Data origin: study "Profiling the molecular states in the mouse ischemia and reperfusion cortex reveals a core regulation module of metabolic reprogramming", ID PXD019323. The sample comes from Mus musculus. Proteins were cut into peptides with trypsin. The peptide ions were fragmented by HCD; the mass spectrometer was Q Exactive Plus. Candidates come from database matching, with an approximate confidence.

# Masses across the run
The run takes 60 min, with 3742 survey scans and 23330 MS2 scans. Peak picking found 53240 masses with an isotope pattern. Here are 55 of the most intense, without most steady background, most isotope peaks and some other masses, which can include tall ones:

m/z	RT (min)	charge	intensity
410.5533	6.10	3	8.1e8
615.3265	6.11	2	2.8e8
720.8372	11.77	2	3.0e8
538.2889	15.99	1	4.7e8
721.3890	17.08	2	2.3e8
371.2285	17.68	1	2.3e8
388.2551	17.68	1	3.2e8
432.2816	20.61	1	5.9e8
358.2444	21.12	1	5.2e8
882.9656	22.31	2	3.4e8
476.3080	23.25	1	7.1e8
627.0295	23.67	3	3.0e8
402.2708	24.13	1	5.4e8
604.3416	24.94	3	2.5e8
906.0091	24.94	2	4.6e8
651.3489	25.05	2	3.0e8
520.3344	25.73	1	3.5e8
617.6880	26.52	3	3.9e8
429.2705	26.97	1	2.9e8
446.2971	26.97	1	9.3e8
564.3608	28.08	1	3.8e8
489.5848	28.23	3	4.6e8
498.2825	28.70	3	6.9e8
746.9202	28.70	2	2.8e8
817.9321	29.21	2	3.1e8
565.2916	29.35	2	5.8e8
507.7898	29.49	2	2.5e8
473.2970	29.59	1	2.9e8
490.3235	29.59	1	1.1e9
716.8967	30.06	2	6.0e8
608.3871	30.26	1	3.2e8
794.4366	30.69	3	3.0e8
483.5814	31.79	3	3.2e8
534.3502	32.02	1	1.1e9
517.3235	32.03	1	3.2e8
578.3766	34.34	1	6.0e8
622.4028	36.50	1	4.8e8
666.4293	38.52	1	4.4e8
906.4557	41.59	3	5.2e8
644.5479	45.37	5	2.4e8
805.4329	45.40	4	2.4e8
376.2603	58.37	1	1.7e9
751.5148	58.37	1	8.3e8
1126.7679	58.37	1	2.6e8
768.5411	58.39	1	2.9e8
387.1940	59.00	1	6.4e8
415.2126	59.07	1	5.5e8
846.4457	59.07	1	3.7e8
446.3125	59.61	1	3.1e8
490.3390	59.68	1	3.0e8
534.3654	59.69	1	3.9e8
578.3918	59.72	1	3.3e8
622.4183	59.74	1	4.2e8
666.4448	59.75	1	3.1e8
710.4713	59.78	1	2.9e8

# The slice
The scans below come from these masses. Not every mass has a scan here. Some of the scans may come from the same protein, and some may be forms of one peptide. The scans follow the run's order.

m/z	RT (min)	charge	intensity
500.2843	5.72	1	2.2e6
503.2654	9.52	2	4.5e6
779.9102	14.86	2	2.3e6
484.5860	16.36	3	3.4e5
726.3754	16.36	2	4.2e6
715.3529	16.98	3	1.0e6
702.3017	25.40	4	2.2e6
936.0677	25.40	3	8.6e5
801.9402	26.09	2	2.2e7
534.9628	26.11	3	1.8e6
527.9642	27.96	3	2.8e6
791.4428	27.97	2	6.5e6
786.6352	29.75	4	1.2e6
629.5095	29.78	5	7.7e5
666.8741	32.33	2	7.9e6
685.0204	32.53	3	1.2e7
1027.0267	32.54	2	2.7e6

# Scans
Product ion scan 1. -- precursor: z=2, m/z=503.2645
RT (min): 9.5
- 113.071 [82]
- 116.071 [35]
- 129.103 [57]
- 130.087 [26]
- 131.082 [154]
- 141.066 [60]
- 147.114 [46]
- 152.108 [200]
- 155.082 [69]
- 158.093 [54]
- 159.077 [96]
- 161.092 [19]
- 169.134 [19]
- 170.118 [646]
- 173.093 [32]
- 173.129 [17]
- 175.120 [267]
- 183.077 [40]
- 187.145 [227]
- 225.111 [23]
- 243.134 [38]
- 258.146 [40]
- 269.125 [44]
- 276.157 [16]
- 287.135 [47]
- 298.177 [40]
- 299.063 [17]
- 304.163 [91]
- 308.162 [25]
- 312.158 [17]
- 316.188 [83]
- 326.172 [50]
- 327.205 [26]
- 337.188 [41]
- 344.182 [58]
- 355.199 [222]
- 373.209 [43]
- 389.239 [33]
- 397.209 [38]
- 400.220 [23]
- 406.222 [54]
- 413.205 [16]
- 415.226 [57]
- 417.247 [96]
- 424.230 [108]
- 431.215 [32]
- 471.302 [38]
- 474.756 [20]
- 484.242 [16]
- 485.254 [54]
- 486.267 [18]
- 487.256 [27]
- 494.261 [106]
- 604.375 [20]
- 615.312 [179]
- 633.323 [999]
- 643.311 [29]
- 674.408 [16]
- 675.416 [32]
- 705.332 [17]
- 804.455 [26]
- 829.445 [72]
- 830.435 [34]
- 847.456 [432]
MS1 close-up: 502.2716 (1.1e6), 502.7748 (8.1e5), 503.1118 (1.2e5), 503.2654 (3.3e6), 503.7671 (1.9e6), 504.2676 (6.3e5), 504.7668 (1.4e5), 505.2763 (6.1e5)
Assigned peaks:
  175.120 y1
  304.163 y2
  417.247 y3
  633.323 y5
  847.456 y6
  424.230 y6 2+
  474.756 y7 2+
  159.077 b2
  373.209 b3
  158.093 y1-NH3
  287.135 y2-NH3
  400.220 y3-NH3
  486.267 y4-H2O
  487.256 y4-NH3
  615.312 y5-H2O
  308.162 y5-H2O 2+
  829.445 y6-H2O
  830.435 y6-NH3
  415.226 y6-H2O 2+
  141.066 b2-H2O
  355.199 b3-H2O
  484.242 b4-H2O
  131.082 a2
  494.261 p-H2O 2+
  243.134 int(LE)
  298.177 int(TK(hib)-H2O)
  316.188 int(TK(hib))
  326.172 int(K(hib)E-H2O)
  344.182 int(K(hib)E)
  413.205 int(K(hib)ES-H2O)
  431.215 int(K(hib)ES)
Leading candidate: GTK(hib)ESLER
Conf.: high
Runners-up: none

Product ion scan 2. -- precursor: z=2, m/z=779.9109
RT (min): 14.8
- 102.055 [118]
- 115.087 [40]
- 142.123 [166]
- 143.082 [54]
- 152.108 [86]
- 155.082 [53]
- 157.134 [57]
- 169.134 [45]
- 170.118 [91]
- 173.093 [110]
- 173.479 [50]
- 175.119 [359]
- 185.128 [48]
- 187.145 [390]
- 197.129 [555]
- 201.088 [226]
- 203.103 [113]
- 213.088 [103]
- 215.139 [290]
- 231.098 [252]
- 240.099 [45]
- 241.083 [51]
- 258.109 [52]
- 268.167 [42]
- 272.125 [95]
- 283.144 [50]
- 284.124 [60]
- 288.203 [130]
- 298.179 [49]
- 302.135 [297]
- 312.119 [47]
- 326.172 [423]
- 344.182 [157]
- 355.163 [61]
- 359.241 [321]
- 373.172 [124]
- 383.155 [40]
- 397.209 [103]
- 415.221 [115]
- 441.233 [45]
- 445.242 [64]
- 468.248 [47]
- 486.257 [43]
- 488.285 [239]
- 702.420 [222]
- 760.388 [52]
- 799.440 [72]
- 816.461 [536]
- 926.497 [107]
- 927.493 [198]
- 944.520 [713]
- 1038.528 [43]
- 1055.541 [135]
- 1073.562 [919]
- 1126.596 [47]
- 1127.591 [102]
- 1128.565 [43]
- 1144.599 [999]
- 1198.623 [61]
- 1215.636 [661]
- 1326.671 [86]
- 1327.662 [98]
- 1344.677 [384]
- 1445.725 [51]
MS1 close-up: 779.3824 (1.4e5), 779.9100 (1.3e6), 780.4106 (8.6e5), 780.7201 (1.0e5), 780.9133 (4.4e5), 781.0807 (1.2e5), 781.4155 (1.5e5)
Assigned peaks:
  175.119 y1
  288.203 y2
  359.241 y3
  488.285 y4
  702.420 y5
  816.461 y6
  944.520 y7
  1073.562 y8
  1144.599 y9
  1215.636 y10
  1344.677 y11
  1445.725 y12
  215.139 b2
  344.182 b3
  415.221 b4
  486.257 b5
  799.440 y6-NH3
  927.493 y7-NH3
  1126.596 y9-H2O
  1326.671 y11-H2O
  1327.662 y11-NH3
  197.129 b2-H2O
  326.172 b3-H2O
  397.209 b4-H2O
  468.248 b5-H2O
  187.145 a2
  115.087 int(AA-CO)
  143.082 int(AA)
  157.134 int(AI-CO)
  173.093 int(EA-CO)
  185.128 int(AI)
  201.088 int(EA)
  203.103 int(TE-CO)
  213.088 int(TE-H2O)
  231.098 int(TE)
  240.099 int(EQ-H2O)
  258.109 int(EQ)
  272.125 int(EAA)
  284.124 int(TEA-H2O)
  302.135 int(TEA)
  373.172 int(TEAA)
  102.055 imm(E)
Leading candidate: LTEAAEQNK(hib)EAIR
Conf.: high
Runners-up: none

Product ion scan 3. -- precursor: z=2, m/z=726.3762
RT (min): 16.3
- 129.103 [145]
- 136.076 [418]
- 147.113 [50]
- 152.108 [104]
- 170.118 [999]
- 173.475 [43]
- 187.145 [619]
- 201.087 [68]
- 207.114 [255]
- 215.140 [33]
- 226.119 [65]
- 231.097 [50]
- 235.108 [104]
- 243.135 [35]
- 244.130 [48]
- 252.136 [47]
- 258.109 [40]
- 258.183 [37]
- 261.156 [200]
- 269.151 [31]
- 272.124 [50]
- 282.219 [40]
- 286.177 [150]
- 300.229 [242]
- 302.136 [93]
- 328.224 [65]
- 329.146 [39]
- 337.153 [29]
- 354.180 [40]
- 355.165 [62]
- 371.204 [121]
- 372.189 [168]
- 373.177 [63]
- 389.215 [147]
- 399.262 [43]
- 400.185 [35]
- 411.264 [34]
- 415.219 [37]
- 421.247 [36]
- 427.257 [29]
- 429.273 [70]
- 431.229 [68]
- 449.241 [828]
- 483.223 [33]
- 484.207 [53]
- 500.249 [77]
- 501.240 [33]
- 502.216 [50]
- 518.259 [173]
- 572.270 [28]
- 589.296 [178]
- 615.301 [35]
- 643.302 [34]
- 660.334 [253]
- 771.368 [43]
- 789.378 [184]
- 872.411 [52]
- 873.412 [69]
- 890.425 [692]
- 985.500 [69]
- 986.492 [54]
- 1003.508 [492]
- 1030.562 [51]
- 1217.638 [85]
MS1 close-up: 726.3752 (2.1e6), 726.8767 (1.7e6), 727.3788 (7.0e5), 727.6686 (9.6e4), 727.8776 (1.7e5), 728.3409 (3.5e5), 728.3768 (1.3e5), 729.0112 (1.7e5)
Assigned peaks:
  147.113 y1
  261.156 y2
  389.215 y3
  518.259 y4
  589.296 y5
  660.334 y6
  789.378 y7
  890.425 y8
  1003.508 y9
  1217.638 y10
  235.108 b2
  449.241 b3
  129.103 y1-H2O
  244.130 y2-NH3
  371.204 y3-H2O
  372.189 y3-NH3
  500.249 y4-H2O
  572.270 y5-NH3
  643.302 y6-NH3
  771.368 y7-H2O
  872.411 y8-H2O
  985.500 y9-H2O
  986.492 y9-NH3
  431.229 b3-H2O
  207.114 a2
  421.247 a3
  187.145 int(LT-CO)
  201.087 int(EA)
  215.140 int(LT)
  231.097 int(TE)
  258.109 int(EQ)
  258.183 int(AK(hib)-CO)
  272.124 int(EAA)
  286.177 int(AK(hib))
  300.229 int(K(hib)L-CO)
  302.136 int(TEA)
  328.224 int(K(hib)L)
  329.146 int(AEQ)
  399.262 int(AK(hib)L)
  400.185 int(AAEQ)
  411.264 int(K(hib)LT-H2O)
  415.219 int(LTEA)
  429.273 int(K(hib)LT)
  136.076 imm(Y)
Leading candidate: YAK(hib)LTEAAEQNK
Conf.: high
Runners-up: none

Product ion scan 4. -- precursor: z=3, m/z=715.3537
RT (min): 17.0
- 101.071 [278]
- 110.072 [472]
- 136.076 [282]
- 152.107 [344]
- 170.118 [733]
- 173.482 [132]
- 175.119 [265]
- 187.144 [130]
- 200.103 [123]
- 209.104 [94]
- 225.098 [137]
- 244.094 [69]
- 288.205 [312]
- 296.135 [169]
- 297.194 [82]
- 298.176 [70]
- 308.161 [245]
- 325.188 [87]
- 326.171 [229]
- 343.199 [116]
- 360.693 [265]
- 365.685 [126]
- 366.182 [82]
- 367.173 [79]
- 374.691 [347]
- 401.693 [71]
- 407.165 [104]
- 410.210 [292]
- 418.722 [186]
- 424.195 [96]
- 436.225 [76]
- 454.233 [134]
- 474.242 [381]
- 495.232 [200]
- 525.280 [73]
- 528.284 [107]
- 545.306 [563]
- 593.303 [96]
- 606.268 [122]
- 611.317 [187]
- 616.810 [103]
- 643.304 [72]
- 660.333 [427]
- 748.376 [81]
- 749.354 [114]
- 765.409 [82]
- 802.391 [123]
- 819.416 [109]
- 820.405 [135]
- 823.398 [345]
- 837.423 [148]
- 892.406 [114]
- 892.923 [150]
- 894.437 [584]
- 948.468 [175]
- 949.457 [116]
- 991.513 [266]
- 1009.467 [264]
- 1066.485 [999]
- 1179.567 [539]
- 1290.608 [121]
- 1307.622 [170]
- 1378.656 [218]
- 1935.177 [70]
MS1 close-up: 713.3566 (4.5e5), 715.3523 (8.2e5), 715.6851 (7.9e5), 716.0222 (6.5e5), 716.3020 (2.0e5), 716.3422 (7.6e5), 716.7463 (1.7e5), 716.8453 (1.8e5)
Assigned peaks:
  175.119 y1
  288.205 y2
  545.306 y4
  660.333 y5
  823.398 y6
  894.437 y7
  1009.467 y8
  1066.485 y9
  1179.567 y10
  1307.622 y11
  1378.656 y12
  343.199 b2
  837.423 b7
  528.284 y4-NH3
  643.304 y5-NH3
  1290.608 y11-NH3
  892.923 y16-NH3 2+
  325.188 b2-H2O
  326.171 b2-NH3
  454.233 b3-NH3
  611.317 b5-H2O
  748.376 b6-H2O
  749.354 b6-NH3
  374.691 b6-H2O 2+
  819.416 b7-H2O
  820.405 b7-NH3
  410.210 b7-H2O 2+
  474.242 b8-H2O 2+
  616.810 b11-H2O 2+
  101.071 a1
  200.103 int(QA)
  209.104 int(HA)
  225.098 int(SH)
  244.094 int(DQ)
  296.135 int(ASH)
  367.173 int(ASHA)
  424.195 int(QASH)
  110.072 imm(H)
  136.076 imm(Y)
Leading candidate: QK(hib)QASHAQLGDAYDQEIR
Conf.: high
Runners-up: none

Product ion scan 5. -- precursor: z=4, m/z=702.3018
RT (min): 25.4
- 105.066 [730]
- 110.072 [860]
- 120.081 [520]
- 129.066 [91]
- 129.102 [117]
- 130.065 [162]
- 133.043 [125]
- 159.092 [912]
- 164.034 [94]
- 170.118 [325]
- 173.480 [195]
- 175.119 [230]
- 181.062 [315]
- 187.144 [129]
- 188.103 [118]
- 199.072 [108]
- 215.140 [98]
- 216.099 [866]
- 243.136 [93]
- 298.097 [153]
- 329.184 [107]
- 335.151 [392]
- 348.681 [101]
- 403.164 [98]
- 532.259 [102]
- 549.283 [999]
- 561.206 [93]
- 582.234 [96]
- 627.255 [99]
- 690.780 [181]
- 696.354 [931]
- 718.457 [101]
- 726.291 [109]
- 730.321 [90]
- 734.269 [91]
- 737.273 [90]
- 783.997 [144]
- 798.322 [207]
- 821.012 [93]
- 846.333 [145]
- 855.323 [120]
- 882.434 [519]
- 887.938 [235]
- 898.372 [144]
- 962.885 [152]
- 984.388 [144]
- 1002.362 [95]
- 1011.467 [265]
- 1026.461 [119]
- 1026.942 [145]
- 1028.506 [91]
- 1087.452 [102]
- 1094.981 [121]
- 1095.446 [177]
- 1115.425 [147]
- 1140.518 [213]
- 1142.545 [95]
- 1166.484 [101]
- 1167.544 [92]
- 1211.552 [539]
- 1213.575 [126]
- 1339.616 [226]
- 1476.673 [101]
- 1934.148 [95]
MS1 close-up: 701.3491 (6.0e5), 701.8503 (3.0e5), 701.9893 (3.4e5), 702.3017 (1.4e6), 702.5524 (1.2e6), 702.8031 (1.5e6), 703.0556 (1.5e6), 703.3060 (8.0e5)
Assigned peaks:
  175.119 y1
  335.151 y2
  549.283 y3
  696.354 y4
  348.681 y4 2+
  882.434 y5
  1011.467 y6
  1140.518 y7
  1211.552 y8
  1339.616 y9
  1476.673 y10
  1094.981 y16 2+
  730.321 y16 3+
  216.099 b2
  329.184 b3
  798.322 b13 2+
  962.885 b16 2+
  532.259 y3-NH3
  1166.484 y17-NH3 2+
  199.072 b2-NH3
  188.103 a2
  215.140 int(LE-CO)
  243.136 int(LE)
  298.097 int(C(cam)H)
  403.164 int(LEC(cam))
  110.072 imm(H)
  120.081 imm(F)
  133.043 imm(C(cam))
  159.092 imm(W)
Leading candidate: SQLEC(cam)HSDQNMHQAEEWFK(hib)C(cam)R
Conf.: high
Runners-up: none

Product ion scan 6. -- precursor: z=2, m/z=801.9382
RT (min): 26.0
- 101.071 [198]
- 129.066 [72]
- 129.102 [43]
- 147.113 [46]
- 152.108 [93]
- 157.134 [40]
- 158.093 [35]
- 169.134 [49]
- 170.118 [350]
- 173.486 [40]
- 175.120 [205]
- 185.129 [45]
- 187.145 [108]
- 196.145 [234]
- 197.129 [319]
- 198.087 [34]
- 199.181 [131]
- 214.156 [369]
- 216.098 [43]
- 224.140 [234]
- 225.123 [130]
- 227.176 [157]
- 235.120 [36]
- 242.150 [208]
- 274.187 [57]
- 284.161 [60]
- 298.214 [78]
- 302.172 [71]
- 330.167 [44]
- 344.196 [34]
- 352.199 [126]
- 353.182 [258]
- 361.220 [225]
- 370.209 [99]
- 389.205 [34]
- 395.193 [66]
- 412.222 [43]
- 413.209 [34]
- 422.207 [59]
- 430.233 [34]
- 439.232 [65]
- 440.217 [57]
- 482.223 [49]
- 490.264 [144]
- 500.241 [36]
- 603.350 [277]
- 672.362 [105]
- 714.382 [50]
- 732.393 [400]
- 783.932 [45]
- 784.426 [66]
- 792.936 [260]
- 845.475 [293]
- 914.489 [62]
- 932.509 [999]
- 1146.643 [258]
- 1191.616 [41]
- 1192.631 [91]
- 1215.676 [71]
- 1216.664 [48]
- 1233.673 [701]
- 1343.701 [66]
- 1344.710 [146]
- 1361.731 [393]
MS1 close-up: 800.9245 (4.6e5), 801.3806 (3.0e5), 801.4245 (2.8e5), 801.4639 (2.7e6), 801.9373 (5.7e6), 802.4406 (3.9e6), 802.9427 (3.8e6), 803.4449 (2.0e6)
Assigned peaks:
  175.120 y1
  274.187 y2
  361.220 y3
  490.264 y4
  603.350 y5
  732.393 y6
  845.475 y7
  932.509 y8
  1146.643 y9
  1233.673 y10
  1361.731 y11
  242.150 b2
  370.209 b3
  158.093 y1-NH3
  344.196 y3-NH3
  714.382 y6-H2O
  914.489 y8-H2O
  1344.710 y11-NH3
  672.362 y11-H2O 2+
  224.140 b2-H2O
  225.123 b2-NH3
  352.199 b3-H2O
  353.182 b3-NH3
  439.232 b4-H2O
  440.217 b4-NH3
  101.071 a1
  214.156 a2
  792.936 p-H2O 2+
  198.087 int(QS-H2O)
  216.098 int(QS)
  284.161 int(SK(hib)-H2O)
  302.172 int(SK(hib))
  330.167 int(SIE)
  389.205 int(SK(hib)S)
  412.222 int(QSK(hib)-H2O)
  430.233 int(QSK(hib))
Leading candidate: QLQSK(hib)SIELESVR
Conf.: high
Runners-up: none

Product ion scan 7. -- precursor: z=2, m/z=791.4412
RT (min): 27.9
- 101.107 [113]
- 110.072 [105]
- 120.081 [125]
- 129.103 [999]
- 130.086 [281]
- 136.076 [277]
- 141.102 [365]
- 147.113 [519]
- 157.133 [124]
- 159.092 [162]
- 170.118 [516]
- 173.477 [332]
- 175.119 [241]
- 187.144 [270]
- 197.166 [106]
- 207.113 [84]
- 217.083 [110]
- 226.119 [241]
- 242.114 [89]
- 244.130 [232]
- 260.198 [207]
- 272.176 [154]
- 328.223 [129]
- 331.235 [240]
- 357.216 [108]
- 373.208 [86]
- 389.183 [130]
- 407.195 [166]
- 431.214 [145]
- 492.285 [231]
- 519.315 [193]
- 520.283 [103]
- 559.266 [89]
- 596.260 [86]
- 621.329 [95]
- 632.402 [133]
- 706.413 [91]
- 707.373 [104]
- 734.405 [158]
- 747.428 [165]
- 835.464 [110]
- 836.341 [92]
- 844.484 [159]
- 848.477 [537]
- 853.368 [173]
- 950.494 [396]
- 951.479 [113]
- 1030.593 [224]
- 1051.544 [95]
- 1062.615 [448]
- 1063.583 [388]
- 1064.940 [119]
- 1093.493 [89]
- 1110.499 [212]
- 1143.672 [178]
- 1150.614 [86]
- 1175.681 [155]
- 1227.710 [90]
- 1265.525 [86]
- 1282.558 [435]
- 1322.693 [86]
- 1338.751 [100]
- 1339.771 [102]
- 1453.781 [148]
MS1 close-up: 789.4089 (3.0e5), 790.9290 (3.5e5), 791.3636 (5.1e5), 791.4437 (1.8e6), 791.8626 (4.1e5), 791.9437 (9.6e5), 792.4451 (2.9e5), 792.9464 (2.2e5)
Assigned peaks:
  147.113 y1
  260.198 y2
  331.235 y3
  519.315 y5
  632.402 y6
  747.428 y7
  848.477 y8
  1062.615 y9
  1175.681 y10
  1338.751 y11
  1453.781 y12
  244.130 b2
  407.195 b3
  520.283 b4
  734.405 b5
  835.464 b6
  950.494 b7
  1063.583 b8
  1150.614 b9
  1322.693 b11
  129.103 y1-H2O
  130.086 y1-NH3
  226.119 b2-H2O
  389.183 b3-H2O
  101.107 a1
  492.285 a4
  706.413 a5
  217.083 int(TD)
  328.223 int(LK(hib))
  373.208 int(ISTA)
  431.214 int(K(hib)TD)
  136.076 imm(Y)
Leading candidate: KDYLK(hib)TDISTALK
Conf.: high
Runners-up: none

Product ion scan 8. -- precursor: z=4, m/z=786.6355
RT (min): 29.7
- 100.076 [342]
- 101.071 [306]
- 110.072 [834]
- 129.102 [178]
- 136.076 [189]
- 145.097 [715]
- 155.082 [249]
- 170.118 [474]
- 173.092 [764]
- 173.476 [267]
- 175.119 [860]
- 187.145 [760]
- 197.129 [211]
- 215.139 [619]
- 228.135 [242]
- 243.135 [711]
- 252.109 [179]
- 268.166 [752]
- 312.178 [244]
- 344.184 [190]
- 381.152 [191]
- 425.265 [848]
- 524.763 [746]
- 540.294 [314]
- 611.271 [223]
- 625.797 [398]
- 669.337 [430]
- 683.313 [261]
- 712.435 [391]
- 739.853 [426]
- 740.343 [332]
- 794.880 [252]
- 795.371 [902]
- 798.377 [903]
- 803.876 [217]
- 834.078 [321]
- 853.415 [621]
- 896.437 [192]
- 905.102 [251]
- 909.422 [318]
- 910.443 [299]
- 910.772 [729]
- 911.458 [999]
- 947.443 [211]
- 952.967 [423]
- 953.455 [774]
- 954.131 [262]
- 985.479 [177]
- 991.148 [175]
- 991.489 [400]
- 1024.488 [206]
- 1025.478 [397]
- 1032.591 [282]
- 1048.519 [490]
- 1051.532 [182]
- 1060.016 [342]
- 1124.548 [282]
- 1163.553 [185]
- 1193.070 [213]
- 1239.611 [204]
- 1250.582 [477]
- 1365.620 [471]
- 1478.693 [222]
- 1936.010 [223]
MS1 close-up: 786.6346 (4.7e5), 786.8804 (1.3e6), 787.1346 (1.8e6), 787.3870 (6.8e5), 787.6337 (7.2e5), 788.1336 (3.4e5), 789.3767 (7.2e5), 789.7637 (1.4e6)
Assigned peaks:
  175.119 y1
  312.178 y2
  425.265 y3
  540.294 y4
  669.337 y5
  798.377 y6
  911.458 y7
  1048.519 y8
  524.763 y8 2+
  1163.553 y9
  1250.582 y10
  625.797 y10 2+
  1365.620 y11
  683.313 y11 2+
  1478.693 y12
  739.853 y12 2+
  803.876 y13 2+
  853.415 y14 2+
  952.967 y16 2+
  1060.016 y17 2+
  1124.548 y18 2+
  1193.070 y19 2+
  910.443 y22 3+
  953.455 y23 3+
  991.148 y24 3+
  173.092 b2
  896.437 b8
  1025.478 b9
  1239.611 b10
  794.880 y13-H2O 2+
  795.371 y13-NH3 2+
  1051.532 y17-NH3 2+
  155.082 b2-H2O
  268.166 b3-H2O
  145.097 a2
  187.145 int(TL-CO)
  197.129 int(TL-H2O)
  215.139 int(TL)
  228.135 int(QV)
  243.135 int(LE)
  252.109 int(NH)
  344.184 int(EK(hib))
  381.152 int(NHE)
  101.071 imm(Q)
  110.072 imm(H)
  910.772 y22 3+ M+1
  991.489 y24 3+ M+1
Leading candidate: ATLEMVNHEK(hib)AQVQLDSDHLEEDIHR
Conf.: high
Runners-up: none

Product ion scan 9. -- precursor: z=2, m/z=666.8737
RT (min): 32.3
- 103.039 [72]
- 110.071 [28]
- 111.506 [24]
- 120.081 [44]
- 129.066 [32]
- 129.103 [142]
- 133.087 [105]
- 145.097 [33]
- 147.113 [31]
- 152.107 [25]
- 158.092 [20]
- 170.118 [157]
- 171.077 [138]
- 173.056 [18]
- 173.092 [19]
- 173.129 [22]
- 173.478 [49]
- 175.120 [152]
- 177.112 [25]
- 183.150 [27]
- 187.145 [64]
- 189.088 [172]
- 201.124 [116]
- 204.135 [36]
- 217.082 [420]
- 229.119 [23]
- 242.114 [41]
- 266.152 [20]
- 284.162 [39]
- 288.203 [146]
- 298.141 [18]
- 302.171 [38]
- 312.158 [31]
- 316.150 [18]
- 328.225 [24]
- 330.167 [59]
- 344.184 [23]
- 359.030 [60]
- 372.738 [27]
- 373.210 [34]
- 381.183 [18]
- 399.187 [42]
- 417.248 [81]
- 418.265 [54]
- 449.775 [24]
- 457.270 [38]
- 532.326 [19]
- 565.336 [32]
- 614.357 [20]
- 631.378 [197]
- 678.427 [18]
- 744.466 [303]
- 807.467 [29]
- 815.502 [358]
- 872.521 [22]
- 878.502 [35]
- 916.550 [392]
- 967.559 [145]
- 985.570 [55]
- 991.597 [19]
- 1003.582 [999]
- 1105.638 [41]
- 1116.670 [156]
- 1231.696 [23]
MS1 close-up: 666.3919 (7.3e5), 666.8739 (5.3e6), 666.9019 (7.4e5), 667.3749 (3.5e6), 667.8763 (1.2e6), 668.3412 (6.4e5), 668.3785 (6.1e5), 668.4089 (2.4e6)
Assigned peaks:
  175.120 y1
  288.203 y2
  417.248 y3
  631.378 y4
  744.466 y5
  372.738 y5 2+
  815.502 y6
  916.550 y7
  1003.582 y8
  1116.670 y9
  1231.696 y10
  217.082 b2
  330.167 b3
  158.092 y1-NH3
  614.357 y4-NH3
  449.775 y7-H2O 2+
  985.570 y8-H2O
  312.158 b3-H2O
  399.187 b4-H2O
  189.088 a2
  302.171 a3
  145.097 int(TA-CO)
  173.092 int(TA)
  173.129 int(IS-CO)
  201.124 int(IS)
  229.119 int(DI)
  298.141 int(DIS-H2O)
  316.150 int(DIS)
  328.225 int(LK(hib))
  344.184 int(K(hib)E)
  373.210 int(ISTA)
  457.270 int(LK(hib)E)
Leading candidate: TDISTALK(hib)EIR
Conf.: high
Runners-up: none

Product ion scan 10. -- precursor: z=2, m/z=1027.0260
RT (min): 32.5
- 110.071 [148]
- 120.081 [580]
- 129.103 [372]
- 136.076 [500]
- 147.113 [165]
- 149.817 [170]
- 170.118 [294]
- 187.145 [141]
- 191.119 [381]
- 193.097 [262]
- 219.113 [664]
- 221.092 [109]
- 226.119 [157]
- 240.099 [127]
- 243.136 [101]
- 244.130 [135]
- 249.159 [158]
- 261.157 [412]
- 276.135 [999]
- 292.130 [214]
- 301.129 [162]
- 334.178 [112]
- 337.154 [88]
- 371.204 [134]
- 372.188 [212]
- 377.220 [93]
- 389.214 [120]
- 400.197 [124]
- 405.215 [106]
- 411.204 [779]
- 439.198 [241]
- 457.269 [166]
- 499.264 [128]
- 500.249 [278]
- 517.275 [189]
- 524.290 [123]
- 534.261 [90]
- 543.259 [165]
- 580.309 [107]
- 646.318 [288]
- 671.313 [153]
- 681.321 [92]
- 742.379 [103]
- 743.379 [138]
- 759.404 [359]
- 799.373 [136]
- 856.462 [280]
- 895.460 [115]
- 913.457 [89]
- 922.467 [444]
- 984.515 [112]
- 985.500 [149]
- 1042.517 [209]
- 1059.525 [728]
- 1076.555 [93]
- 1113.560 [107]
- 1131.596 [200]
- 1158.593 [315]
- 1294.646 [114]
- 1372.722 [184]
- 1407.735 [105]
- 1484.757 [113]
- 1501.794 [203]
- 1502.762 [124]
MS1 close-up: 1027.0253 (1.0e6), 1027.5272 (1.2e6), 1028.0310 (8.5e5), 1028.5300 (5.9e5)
Assigned peaks:
  147.113 y1
  261.157 y2
  389.214 y3
  517.275 y4
  646.318 y5
  759.404 y6
  922.467 y7
  1059.525 y8
  1158.593 y9
  1372.722 y10
  219.113 b2
  276.135 b3
  439.198 b4
  681.321 b6
  895.460 b7
  1131.596 b9
  1294.646 b10
  1407.735 b11
  129.103 y1-H2O
  244.130 y2-NH3
  371.204 y3-H2O
  372.188 y3-NH3
  499.264 y4-H2O
  500.249 y4-NH3
  742.379 y6-NH3
  1484.757 y11-NH3
  191.119 a2
  411.204 a4
  193.097 int(GY-CO)
  221.092 int(GY)
  243.136 int(IE)
  292.130 int(AGY)
  301.129 int(HY)
  334.178 int(GYI)
  400.197 int(VHY)
  405.215 int(AGYI)
  457.269 int(IEK(hib))
  534.261 int(YLEQ)
  543.259 int(HYLE)
  580.309 int(EK(hib)VH)
  110.071 imm(H)
  120.081 imm(F)
  136.076 imm(Y)
Leading candidate: FAGYIEK(hib)VHYLEQQNK
Conf.: high
Runners-up: none

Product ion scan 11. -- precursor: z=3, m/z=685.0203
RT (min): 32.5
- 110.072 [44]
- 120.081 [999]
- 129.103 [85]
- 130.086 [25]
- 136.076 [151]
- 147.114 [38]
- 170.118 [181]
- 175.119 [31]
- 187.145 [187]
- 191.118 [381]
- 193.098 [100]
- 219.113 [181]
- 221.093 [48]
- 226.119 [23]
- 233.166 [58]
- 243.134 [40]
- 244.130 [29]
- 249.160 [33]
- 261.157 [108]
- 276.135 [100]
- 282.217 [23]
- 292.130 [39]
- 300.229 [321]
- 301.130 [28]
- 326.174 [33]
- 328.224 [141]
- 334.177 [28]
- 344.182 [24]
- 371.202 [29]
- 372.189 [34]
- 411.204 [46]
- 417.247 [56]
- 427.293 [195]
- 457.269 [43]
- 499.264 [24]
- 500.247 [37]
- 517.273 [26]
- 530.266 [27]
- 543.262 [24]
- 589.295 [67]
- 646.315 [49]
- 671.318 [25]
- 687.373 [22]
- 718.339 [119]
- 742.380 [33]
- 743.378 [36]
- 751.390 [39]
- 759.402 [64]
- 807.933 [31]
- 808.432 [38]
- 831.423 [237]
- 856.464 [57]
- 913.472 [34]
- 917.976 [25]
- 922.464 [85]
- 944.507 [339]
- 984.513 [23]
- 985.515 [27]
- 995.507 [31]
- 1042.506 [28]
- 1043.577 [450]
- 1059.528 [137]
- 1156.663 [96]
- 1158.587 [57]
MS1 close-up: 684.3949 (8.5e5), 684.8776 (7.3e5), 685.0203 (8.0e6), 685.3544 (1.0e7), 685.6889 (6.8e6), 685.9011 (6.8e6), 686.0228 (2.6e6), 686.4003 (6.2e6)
The same neutral mass as scan 10, in a different charge state and at about the same time. The peaks in common include scan 10's y1, y2, y4, y5, y6, y7, y8 and y9.
Assigned peaks:
  147.114 y1
  261.157 y2
  517.273 y4
  646.315 y5
  759.402 y6
  922.464 y7
  1059.528 y8
  530.266 y8 2+
  1158.587 y9
  751.390 y11 2+
  807.933 y12 2+
  917.976 y14 2+
  219.113 b2
  276.135 b3
  129.103 y1-H2O
  130.086 y1-NH3
  244.130 y2-NH3
  372.189 y3-NH3
  499.264 y4-H2O
  500.247 y4-NH3
  742.380 y6-NH3
  371.202 y6-H2O 2+
  1042.506 y8-NH3
  191.118 a2
  193.098 int(GY-CO)
  221.093 int(GY)
  243.134 int(IE)
  292.130 int(AGY)
  301.130 int(HY)
  326.174 int(EK(hib)-H2O)
  334.177 int(GYI)
  344.182 int(EK(hib))
  457.269 int(IEK(hib))
  543.262 int(HYLE)
  110.072 imm(H)
  120.081 imm(F)
  136.076 imm(Y)
  808.432 y12 2+ M+1
Leading candidate: FAGYIEK(hib)VHYLEQQNK
Conf.: high
Runners-up: none

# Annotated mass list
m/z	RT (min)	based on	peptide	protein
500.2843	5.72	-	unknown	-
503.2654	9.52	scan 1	GTK(hib)ESLER	Nefm
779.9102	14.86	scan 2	LTEAAEQNK(hib)EAIR	Nefm
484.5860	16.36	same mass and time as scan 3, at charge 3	YAK(hib)LTEAAEQNK	Nefm
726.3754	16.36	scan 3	YAK(hib)LTEAAEQNK	Nefm
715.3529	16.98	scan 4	QK(hib)QASHAQLGDAYDQEIR	Nefm
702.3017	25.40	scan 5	SQLEC(cam)HSDQNMHQAEEWFK(hib)C(cam)R	Nefm
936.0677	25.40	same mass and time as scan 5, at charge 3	SQLEC(cam)HSDQNMHQAEEWFK(hib)C(cam)R	Nefm
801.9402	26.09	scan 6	QLQSK(hib)SIELESVR	Nefm
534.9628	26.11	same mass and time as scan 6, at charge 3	QLQSK(hib)SIELESVR	Nefm
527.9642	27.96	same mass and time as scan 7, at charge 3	KDYLK(hib)TDISTALK	Nefm
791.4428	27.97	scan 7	KDYLK(hib)TDISTALK	Nefm
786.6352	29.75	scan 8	ATLEMVNHEK(hib)AQVQLDSDHLEEDIHR	Nefm
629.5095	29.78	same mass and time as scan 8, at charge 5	ATLEMVNHEK(hib)AQVQLDSDHLEEDIHR	Nefm
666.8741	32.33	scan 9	TDISTALK(hib)EIR	Nefm
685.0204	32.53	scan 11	FAGYIEK(hib)VHYLEQQNK	Nefm
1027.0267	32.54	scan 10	FAGYIEK(hib)VHYLEQQNK	Nefm

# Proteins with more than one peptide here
- Scans 1, 2, 3, 4, 5, 6, 7, 8, 9, 10 and 11: 10 peptides of Neurofilament medium polypeptide (Nefm, P08553). These scans cover residues 110-125, 136-153, 157-182, 257-309 and 321-341 of its 848 residues.